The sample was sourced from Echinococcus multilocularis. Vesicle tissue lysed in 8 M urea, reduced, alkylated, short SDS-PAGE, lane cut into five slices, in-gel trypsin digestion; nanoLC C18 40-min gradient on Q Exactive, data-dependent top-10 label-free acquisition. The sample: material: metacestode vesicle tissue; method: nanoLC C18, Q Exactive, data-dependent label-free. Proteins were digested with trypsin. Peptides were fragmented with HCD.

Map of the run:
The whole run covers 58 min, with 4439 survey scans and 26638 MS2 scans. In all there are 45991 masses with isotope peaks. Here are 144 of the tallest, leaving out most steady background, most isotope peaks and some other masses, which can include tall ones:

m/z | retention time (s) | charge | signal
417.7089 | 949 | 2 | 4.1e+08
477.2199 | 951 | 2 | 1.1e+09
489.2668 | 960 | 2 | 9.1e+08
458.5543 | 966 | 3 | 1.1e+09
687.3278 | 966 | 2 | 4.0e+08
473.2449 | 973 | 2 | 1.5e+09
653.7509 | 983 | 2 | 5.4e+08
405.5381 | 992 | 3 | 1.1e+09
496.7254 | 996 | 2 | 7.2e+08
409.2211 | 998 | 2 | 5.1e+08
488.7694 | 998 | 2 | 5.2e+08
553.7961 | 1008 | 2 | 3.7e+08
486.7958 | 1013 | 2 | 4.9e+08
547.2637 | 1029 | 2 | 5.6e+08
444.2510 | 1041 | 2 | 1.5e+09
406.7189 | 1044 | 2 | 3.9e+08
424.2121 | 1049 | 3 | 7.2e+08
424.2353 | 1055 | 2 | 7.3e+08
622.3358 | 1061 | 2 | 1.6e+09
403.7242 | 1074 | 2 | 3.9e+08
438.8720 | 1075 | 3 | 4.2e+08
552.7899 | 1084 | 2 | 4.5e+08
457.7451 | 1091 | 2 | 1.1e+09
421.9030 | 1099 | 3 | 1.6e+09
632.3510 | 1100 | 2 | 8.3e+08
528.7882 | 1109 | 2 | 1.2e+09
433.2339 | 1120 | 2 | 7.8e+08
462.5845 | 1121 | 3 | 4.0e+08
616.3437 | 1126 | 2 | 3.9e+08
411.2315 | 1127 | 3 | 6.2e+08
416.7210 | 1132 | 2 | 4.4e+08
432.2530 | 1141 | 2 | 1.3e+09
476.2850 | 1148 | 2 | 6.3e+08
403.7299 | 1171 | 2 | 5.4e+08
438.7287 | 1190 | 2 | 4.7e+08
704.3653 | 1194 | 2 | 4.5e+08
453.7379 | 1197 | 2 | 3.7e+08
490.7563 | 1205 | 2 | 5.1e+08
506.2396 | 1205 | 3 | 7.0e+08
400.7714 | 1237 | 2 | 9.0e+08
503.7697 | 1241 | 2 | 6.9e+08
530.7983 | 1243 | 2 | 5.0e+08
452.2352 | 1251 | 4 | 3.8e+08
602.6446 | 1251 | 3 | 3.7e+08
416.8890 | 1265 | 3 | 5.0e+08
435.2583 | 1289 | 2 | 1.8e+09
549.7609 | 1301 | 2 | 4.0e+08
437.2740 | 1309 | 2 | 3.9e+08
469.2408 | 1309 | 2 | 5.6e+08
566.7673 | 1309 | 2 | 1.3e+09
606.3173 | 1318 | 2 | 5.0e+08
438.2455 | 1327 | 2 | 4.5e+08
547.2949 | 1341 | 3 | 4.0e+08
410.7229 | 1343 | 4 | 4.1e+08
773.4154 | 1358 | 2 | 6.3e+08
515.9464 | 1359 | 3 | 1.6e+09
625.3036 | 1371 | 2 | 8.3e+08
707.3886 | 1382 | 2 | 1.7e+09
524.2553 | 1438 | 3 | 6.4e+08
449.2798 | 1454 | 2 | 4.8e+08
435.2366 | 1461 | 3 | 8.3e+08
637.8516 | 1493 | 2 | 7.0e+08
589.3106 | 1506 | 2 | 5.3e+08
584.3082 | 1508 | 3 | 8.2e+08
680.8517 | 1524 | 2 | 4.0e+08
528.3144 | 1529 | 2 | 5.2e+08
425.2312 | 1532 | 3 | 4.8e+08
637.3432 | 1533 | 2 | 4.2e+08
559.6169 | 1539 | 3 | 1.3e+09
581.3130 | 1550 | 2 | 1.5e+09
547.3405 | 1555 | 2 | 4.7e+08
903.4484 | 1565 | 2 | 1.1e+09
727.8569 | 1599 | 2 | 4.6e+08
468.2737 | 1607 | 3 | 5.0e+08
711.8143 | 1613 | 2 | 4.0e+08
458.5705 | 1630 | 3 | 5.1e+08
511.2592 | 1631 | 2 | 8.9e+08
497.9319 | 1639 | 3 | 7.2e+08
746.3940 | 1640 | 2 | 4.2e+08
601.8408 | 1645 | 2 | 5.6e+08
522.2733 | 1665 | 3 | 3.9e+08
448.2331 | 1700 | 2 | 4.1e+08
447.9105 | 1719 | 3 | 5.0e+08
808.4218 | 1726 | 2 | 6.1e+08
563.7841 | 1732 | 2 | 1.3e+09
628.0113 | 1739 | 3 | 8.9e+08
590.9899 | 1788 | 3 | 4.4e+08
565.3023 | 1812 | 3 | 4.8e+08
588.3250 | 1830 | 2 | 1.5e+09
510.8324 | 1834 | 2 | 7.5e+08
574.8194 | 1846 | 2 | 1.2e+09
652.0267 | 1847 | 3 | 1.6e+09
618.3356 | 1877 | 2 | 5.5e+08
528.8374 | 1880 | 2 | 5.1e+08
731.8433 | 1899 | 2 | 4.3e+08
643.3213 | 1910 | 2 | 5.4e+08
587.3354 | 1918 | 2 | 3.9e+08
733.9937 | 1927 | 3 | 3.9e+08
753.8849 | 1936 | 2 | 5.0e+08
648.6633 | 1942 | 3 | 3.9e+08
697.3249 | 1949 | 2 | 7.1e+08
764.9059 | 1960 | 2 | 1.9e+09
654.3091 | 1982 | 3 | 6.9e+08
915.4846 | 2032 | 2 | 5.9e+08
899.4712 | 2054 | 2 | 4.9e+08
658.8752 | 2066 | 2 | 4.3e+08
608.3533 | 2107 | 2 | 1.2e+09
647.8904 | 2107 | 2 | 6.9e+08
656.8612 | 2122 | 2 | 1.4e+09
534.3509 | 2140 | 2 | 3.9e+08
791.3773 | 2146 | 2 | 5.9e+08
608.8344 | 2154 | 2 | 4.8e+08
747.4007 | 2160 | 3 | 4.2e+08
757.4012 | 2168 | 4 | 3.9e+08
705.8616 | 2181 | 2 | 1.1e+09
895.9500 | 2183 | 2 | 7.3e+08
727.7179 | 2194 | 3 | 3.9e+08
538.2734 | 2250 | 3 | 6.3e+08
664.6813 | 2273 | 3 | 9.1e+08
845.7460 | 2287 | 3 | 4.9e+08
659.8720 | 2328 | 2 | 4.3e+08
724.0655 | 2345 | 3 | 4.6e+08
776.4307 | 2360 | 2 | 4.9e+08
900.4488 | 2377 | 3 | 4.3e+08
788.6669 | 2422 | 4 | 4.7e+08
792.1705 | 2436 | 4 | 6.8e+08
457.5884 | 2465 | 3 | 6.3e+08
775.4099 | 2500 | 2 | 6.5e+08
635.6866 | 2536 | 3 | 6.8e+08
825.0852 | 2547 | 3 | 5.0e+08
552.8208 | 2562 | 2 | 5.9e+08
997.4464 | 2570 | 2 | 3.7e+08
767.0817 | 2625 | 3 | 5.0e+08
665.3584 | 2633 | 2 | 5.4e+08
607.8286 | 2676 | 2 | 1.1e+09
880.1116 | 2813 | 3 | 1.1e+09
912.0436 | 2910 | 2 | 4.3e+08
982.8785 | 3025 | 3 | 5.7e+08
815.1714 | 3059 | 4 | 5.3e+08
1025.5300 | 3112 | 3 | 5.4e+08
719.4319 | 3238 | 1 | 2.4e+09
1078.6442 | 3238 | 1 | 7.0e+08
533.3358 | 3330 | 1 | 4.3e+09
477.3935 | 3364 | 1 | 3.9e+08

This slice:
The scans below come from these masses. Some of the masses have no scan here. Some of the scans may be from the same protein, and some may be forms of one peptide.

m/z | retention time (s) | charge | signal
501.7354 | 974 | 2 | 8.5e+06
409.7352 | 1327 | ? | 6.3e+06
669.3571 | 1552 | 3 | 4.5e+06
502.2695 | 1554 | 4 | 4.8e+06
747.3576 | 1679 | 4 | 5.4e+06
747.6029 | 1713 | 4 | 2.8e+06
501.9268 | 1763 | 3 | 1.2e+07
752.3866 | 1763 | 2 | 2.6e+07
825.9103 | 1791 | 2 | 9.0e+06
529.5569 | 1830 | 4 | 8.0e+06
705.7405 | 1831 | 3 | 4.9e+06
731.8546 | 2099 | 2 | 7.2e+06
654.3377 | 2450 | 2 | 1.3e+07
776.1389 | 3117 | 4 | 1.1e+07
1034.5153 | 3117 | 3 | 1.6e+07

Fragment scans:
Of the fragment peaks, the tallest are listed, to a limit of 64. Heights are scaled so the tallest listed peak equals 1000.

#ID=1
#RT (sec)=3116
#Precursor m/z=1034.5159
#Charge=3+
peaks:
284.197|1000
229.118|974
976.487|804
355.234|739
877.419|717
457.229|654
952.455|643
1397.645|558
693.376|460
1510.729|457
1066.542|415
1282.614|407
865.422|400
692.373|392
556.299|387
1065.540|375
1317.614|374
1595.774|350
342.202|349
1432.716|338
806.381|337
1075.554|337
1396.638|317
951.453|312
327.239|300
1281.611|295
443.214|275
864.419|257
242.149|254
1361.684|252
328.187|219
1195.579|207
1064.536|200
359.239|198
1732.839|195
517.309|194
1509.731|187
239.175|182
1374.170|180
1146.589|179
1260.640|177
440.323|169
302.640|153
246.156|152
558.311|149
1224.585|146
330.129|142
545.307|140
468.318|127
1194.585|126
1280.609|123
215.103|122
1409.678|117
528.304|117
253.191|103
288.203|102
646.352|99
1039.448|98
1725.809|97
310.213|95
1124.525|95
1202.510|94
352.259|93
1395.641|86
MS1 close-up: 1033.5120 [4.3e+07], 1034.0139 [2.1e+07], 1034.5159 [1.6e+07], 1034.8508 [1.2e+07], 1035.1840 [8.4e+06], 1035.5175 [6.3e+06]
Candidate: GLLALGETVEEAWHYATNAVVAC(+57.02)ETQLR
Confidence: 0.99
Marked peaks: ALG internal (242.149), b3 (284.197), y2 (288.203), a4 (327.239), EEA internal (330.129), b4 (355.234), a5 (440.323), b5 (468.318), y4 (517.309), y5 (646.352), y6 (806.381), y7 (877.419), y16-NH3^2 (951.453), y8 (976.487), y9 (1075.554), y19^2 (1124.525), y10 (1146.589), y21^2 (1224.585), y11 (1260.640), y23^2 (1317.614), y12 (1361.684), y25^2 (1409.678), y13 (1432.716), y14 (1595.774), y15 (1732.839)

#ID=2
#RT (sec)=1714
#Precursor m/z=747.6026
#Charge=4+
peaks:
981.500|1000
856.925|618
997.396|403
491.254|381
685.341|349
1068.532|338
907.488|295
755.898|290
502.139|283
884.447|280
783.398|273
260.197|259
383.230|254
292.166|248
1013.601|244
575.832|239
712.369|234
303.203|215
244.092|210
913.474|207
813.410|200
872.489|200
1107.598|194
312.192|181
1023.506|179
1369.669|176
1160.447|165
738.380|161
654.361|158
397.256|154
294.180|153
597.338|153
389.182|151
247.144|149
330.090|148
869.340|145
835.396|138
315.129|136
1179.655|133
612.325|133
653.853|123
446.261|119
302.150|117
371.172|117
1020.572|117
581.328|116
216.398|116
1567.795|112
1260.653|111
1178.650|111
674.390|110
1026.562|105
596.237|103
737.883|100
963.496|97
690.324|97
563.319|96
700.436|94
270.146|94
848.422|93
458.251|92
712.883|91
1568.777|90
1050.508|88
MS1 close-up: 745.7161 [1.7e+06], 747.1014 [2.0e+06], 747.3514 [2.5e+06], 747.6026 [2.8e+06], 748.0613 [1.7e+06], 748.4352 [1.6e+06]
Candidate: HNASAN(+0.98)GTDAGYLSDSSLAAHTASARPWR with an M+2 precursor
Confidence: 0.70
Alternative assignments: HN(+0.98)ASANGTDAGYLSDSSLAAHTASARPWR with an M+2 precursor - 0.20
Marked peaks under the best match: AN(+0.98)G internal (244.092), y3 (458.251), b6 (596.237), y11^2 (612.325), y13^2 (712.369), y14^2 (755.898), y15^2 (813.410), y16-NH3^2 (848.422), y16^2 (856.925), b9 (869.340), y17^2 (913.474), b11 (997.396), y19^2 (1023.506), y20-NH3^2 (1050.508), b12 (1160.447)

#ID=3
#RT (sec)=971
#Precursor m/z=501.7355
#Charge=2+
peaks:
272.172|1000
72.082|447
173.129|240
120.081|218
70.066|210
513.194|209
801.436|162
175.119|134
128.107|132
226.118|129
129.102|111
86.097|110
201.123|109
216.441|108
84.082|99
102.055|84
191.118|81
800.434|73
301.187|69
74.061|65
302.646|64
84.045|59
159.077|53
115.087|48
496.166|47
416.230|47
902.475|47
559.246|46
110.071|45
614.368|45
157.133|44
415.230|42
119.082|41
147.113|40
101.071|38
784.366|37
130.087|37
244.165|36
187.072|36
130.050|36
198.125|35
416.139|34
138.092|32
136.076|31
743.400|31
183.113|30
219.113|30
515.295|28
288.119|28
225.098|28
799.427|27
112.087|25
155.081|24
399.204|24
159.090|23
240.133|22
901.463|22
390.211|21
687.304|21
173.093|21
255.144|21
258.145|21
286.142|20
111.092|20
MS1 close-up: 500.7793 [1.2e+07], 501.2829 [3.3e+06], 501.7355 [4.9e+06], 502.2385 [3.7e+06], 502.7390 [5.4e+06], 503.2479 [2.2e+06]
Candidate: FAPQGDDPR
Confidence: 0.99
Marked peaks: immonium P (70.066), immonium Q-NH3 (84.045), immonium Q (101.071), immonium R-NH3 (112.087), immonium F (120.081), y1 (175.119), a2 (191.118), b2 (219.113), y2-NH3 (255.144), y2 (272.172), QGDD internal (416.139), PQGDD internal (513.194), y5 (559.246), y6 (687.304)
Probably co-isolated: VTGEVVNGPK (2+, m/z 500.28): y1 (147.113), b2 (201.123), y2 (244.165), b3 (258.145), y3 (301.187), y4 (415.230), y8 (799.427)

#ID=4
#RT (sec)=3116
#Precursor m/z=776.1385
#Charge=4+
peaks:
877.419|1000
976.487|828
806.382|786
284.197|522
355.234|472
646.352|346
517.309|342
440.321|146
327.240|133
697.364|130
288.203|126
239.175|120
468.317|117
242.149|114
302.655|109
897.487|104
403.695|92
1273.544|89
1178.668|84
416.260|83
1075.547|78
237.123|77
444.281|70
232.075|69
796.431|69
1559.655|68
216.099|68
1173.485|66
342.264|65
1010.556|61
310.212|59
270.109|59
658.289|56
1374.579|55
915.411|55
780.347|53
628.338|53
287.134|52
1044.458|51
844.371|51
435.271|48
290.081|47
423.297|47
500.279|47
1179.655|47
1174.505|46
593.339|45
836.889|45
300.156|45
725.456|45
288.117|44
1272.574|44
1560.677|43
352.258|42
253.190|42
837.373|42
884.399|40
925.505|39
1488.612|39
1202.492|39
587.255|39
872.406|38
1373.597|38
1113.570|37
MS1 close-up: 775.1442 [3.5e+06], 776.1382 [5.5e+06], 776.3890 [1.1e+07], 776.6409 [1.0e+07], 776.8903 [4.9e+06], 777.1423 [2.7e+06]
The same neutral mass as scan 1, in a different charge state and at about the same time. Shared peaks include scan 1's b5, y2, y4, y5, y6, y7, y8 and y9.
Candidate: GLLALGETVEEAWHYATNAVVAC(+57.02)ETQLR
Confidence: 0.90
Marked peaks: TN internal (216.099), AC(+57.02) internal (232.075), QL internal (242.149), GET-H2O internal (270.109), b3 (284.197), ATN internal (287.134), GET internal (288.117), y2 (288.203), C(+57.02)E internal (290.081), LGE internal (300.156), a4 (327.240), b4 (355.234), y6^2 (403.695), y3 (416.260), a5 (440.321), b5 (468.317), y4-NH3 (500.279), y4 (517.309), y5-H2O (628.338), y5 (646.352), y6 (806.382), y7 (877.419), y8 (976.487), y9 (1075.547)

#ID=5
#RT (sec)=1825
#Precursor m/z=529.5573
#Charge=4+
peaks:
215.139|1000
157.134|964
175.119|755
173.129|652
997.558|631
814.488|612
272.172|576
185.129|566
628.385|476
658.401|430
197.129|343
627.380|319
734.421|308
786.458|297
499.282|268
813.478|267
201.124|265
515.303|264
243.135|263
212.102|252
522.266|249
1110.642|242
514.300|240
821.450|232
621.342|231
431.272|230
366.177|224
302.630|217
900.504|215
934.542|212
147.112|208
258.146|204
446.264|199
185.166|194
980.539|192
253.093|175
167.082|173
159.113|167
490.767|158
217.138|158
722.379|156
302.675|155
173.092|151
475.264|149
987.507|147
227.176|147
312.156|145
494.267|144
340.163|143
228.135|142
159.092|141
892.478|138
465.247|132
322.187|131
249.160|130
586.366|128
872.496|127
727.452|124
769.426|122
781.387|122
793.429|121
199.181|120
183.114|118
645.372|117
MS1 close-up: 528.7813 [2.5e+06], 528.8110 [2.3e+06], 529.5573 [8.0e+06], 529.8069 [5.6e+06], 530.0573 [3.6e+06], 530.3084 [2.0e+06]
Candidate: LASLGVDHLVLPNQQVQKR
Confidence: 0.99
Marked peaks: a2 (157.134), y1 (175.119), b2 (185.129), SLG internal (258.146), PNQ internal (340.163), DHL internal (366.177), y3 (431.272), VDHL internal (465.247), y8-NH3^2 (490.767), y8^2 (499.282), y5 (658.401), y6-NH3 (769.426), y6 (786.458), b8 (793.429), y7 (900.504), y8-NH3 (980.539), y8 (997.558), y9 (1110.642)

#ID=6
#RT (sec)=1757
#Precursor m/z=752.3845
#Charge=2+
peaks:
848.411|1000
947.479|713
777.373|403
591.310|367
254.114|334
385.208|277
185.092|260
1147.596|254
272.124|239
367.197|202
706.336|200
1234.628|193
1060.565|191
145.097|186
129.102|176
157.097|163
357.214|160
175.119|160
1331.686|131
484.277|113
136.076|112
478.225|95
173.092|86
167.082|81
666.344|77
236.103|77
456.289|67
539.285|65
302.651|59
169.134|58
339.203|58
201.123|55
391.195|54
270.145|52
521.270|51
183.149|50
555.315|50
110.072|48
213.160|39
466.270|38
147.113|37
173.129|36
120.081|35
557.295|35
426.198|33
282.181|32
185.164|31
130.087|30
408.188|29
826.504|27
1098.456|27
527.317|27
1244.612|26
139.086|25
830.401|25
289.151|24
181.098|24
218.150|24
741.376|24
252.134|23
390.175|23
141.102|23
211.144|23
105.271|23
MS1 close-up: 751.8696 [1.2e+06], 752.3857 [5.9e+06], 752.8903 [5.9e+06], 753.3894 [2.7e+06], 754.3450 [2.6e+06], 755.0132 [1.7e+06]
Candidate: TAPSSLVAADLSSER
Confidence: 0.99
Marked peaks: a2 (145.097), PS-CO internal (157.097), PS-H2O internal (167.082), b2 (173.092), SL-CO internal (173.129), y1 (175.119), PS internal (185.092), LV-CO internal (185.164), SL internal (201.123), LV internal (213.160), b3-H2O (252.134), PSS-H2O internal (254.114), b3 (270.145), PSS internal (272.124), PSSL internal (385.208), y3 (391.195), b5-H2O (426.198), y4 (478.225), PSSLV internal (484.277), b6-H2O (539.285), PSSLVA internal (555.315), b6 (557.295), y5 (591.310), y13^2 (666.344), y6 (706.336), y7 (777.373), y8-H2O (830.401), y8 (848.411), y9 (947.479), y10 (1060.565), y11 (1147.596), y12 (1234.628), y13 (1331.686)

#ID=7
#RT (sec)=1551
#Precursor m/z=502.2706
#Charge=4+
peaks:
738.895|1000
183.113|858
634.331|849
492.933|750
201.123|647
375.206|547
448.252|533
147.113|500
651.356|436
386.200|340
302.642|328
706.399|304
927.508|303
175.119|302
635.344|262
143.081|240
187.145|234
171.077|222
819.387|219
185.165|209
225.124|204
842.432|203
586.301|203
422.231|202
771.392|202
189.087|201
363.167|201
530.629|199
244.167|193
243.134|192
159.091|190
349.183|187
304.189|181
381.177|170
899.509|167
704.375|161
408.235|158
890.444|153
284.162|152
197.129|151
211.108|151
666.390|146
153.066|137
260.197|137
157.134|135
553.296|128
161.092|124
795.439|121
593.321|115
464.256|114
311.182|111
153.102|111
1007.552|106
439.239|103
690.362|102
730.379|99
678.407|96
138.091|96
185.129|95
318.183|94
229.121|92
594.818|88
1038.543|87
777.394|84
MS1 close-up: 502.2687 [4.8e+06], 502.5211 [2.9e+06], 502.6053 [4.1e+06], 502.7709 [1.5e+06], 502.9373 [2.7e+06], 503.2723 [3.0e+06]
Candidate: EVSTLPGRQPVAHWVSSR
Confidence: 0.99
Marked peaks: immonium W (159.091), ST-CO internal (161.092), ST-H2O internal (171.077), y1 (175.119), ST internal (189.087), PV internal (197.129), a2 (201.123), b2-H2O (211.108), b2 (229.121), PGR internal (311.182), y3 (349.183), y6^2 (386.200), PGRQ internal (439.239), y4 (448.252), y13^3 (492.933), y14^3 (530.629), b15^3 (553.296), y16^3 (593.321), y5 (634.331), y12^2 (690.362), y13-NH3^2 (730.379), y13^2 (738.895), y6 (771.392), y14^2 (795.439), y7 (842.432), y9 (1038.543)

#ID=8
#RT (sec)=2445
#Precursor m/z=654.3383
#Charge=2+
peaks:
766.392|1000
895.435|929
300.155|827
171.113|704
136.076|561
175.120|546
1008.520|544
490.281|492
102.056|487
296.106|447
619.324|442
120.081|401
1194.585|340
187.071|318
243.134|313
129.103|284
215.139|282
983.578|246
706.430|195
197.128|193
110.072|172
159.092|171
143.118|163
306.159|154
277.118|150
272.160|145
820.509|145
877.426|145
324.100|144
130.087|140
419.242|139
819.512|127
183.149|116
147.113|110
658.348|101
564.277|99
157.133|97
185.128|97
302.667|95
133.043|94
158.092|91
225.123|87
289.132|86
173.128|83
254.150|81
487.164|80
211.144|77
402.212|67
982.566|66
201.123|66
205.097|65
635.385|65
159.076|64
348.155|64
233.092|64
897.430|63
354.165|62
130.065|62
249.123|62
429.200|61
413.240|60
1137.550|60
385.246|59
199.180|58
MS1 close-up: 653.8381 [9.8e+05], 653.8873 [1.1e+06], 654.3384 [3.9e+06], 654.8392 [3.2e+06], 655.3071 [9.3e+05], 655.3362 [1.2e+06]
Candidate: LGELEFEALMR
Confidence: 0.99
Marked peaks: immonium E (102.056), immonium F (120.081), a2 (143.118), AL-CO internal (157.133), y1-NH3 (158.092), GE-CO internal (159.076), b2 (171.113), y1 (175.120), AL internal (185.128), GE internal (187.071), EL-CO internal (215.139), EL-H2O internal (225.123), EL internal (243.134), EF-CO internal (249.123), a3 (272.160), EF internal (277.118), y2-NH3 (289.132), b3 (300.155), y2 (306.159), FEA internal (348.155), a4 (385.246), b4 (413.240), y3 (419.242), GELE internal (429.200), y4 (490.281), y5 (619.324), y6 (766.392), y7-H2O (877.426), y7 (895.435), y8 (1008.520), y10 (1194.585)

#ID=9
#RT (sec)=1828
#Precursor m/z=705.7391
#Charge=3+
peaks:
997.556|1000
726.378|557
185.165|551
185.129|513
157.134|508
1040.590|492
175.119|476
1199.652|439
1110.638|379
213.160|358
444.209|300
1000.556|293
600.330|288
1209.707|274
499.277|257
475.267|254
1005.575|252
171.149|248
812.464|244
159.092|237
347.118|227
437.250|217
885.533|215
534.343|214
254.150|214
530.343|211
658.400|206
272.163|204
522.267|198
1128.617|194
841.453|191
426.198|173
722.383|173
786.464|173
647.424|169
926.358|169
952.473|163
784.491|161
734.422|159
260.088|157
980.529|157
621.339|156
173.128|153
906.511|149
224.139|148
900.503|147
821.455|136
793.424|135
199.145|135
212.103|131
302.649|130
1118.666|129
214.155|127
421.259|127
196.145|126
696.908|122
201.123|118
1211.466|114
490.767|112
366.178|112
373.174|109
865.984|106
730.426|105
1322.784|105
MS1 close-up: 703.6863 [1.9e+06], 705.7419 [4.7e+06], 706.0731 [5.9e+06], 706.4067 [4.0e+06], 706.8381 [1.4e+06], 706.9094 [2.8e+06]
The same neutral mass as scan 5, at another charge and at about the same time. The peaks in common include scan 5's b8, y1, y5, y6, y7, y8, y8^2 and y9.
Candidate: LASLGVDHLVLPNQQVQKR
Confidence: 0.99
Marked peaks: a2 (157.134), y1 (175.119), b2 (185.129), b3-H2O (254.150), b3 (272.163), DHL internal (366.178), y8-NH3^2 (490.767), y8^2 (499.277), y4 (530.343), y5 (658.400), y12^2 (730.426), y6 (786.464), b8 (793.424), y15^2 (865.984), y7 (900.503), b9 (906.511), y8-NH3 (980.529), y8 (997.556), b10 (1005.575), y9 (1110.638), b11 (1118.666), y10 (1209.707), y11 (1322.784)

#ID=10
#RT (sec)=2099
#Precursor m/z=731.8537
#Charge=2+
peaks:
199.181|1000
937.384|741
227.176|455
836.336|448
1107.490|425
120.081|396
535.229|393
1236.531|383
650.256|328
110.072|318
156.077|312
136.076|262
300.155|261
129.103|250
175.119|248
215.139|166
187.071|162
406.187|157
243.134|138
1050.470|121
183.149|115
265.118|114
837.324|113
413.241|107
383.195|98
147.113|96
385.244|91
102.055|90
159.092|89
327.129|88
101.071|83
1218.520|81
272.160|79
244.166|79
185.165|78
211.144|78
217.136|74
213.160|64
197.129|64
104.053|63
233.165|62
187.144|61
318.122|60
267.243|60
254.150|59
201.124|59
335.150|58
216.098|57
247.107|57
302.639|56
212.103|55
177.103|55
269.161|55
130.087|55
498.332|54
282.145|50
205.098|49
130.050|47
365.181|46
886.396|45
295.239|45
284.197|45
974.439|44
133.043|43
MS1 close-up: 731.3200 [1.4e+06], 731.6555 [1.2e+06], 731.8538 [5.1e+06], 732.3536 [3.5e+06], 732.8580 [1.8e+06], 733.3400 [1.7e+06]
Candidate: LLEGLTWDEAC(+57.02)R
Confidence: 0.99
Marked peaks: immonium E (102.055), immonium C(cam) (133.043), immonium W (159.092), y1 (175.119), EG internal (187.071), LT-CO internal (187.144), LT-H2O internal (197.129), a2 (199.181), LT internal (215.139), b2 (227.176), LE internal (243.134), GLT-H2O internal (254.150), GLT internal (272.160), LEG-H2O internal (282.145), LEG internal (300.155), y2-NH3 (318.122), y2 (335.150), a4 (385.244), y3 (406.187), b4 (413.241), y4 (535.229), y5 (650.256), y6 (836.336), y7 (937.384), y8 (1050.470), y9 (1107.490), y10-H2O (1218.520), y10 (1236.531)

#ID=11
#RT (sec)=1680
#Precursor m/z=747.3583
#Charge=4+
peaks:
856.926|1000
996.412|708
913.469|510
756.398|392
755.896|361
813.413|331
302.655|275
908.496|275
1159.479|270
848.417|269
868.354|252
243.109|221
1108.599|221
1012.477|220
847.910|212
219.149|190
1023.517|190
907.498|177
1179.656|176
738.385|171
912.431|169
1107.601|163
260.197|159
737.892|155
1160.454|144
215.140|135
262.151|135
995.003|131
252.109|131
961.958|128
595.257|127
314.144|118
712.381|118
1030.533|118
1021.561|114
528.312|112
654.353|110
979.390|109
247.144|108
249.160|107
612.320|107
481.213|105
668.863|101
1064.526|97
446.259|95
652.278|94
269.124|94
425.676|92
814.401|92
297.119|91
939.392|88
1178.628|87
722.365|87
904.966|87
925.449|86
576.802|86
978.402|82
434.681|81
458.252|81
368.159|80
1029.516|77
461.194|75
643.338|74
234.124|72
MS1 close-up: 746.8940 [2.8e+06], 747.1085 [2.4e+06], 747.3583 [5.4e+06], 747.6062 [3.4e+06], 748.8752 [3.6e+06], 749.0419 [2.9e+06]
Candidate: HNASANGTDAGYLSDSSLAAHTASARPWR with an M+2 precursor
Confidence: 0.99
Marked peaks: ANG internal (243.109), b2 (252.109), b8-H2O^2 (368.159), b9-H2O^2 (425.676), b9^2 (434.681), y3 (458.252), b10-H2O^2 (461.194), b5 (481.213), y10^2 (576.802), b6 (595.257), y11^2 (612.320), b7 (652.278), y12^2 (668.863), y13^2 (712.381), y14^2 (755.896), y14^2 isotope (756.398), y15^2 (813.413), y16-NH3^2 (848.417), y16^2 (856.926), b9 (868.354), y17^2 (913.469), b10 (939.392), b11-H2O (978.402), b11-NH3 (979.390), y18^2 (995.003), b11 (996.412), y19^2 (1023.517), y9-NH3 (1064.526), b12 (1159.479)

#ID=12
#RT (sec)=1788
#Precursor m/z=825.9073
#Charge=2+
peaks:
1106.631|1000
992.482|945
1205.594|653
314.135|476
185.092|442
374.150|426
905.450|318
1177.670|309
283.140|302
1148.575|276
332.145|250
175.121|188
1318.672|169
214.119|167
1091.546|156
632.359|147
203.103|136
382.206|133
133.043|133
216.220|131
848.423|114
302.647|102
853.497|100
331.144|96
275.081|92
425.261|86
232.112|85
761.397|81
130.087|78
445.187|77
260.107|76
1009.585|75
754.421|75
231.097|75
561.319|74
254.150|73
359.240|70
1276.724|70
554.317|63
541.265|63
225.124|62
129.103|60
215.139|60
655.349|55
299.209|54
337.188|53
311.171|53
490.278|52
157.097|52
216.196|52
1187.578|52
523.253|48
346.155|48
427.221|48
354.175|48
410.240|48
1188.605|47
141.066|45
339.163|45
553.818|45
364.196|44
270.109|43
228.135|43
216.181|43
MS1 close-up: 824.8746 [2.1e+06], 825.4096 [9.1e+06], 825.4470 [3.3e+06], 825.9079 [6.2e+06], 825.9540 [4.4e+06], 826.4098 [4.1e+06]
Candidate: TTELGGVSGSEAAMAIR with an M+1 precursor
Confidence: 0.90
Marked peaks: GV-CO internal (129.103), GV internal (157.097), y1 (175.121), b2-H2O (185.092), b2 (203.103), GGV internal (214.119), LGG internal (228.135), TE internal (231.097), b3-H2O (314.135), b3 (332.145), y3 (359.240), b4-H2O (427.221), y4 (490.278), b6-H2O (541.265), y5 (561.319), y6 (632.359), y7 (761.397), y8 (848.423), y9 (905.450), y10 (992.482), y11 (1091.546), y12 (1148.575), y13-H2O (1187.578), y13 (1205.594), y14 (1318.672)

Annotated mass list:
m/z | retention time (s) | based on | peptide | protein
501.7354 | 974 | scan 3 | FAPQGDDPR | Adducin related protein (A0A068YEQ8)
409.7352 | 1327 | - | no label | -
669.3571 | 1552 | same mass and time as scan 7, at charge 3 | EVSTLPGRQPVAHWVSSR | Adducin related protein (A0A068YEQ8)
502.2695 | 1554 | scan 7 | EVSTLPGRQPVAHWVSSR | Adducin related protein (A0A068YEQ8)
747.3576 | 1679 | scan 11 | HNASANGTDAGYLSDSSLAAHTASARPWR with an M+2 precursor | Adducin related protein (A0A068YEQ8)
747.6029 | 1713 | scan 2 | HNASAN(+0.98)GTDAGYLSDSSLAAHTASARPWR with an M+2 precursor (uncertain) | Adducin related protein (A0A068YEQ8)
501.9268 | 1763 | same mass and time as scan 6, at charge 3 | TAPSSLVAADLSSER | Adducin related protein (A0A068YEQ8)
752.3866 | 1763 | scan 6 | TAPSSLVAADLSSER | Adducin related protein (A0A068YEQ8)
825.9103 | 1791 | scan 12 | TTELGGVSGSEAAMAIR with an M+1 precursor | Adducin related protein (A0A068YEQ8)
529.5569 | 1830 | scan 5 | LASLGVDHLVLPNQQVQKR | Adducin related protein (A0A068YEQ8)
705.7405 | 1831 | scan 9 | LASLGVDHLVLPNQQVQKR | Adducin related protein (A0A068YEQ8)
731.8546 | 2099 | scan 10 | LLEGLTWDEAC(+57.02)R | Adducin related protein (A0A068YEQ8)
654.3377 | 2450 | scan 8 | LGELEFEALMR | Adducin related protein (A0A068YEQ8)
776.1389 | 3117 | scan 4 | GLLALGETVEEAWHYATNAVVAC(+57.02)ETQLR | Adducin related protein (A0A068YEQ8)
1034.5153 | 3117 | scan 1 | GLLALGETVEEAWHYATNAVVAC(+57.02)ETQLR | Adducin related protein (A0A068YEQ8)

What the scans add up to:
- Scans 1, 2, 3, 4, 5, 6, 7, 8, 9, 10, 11 and 12: 9 peptides of Adducin related protein (EmuJ_000830600, A0A068YEQ8). These scans cover residues 280-294, 314-360, 367-383, 395-434, 532-549, 597-605 and 631-642 of its 850 residues.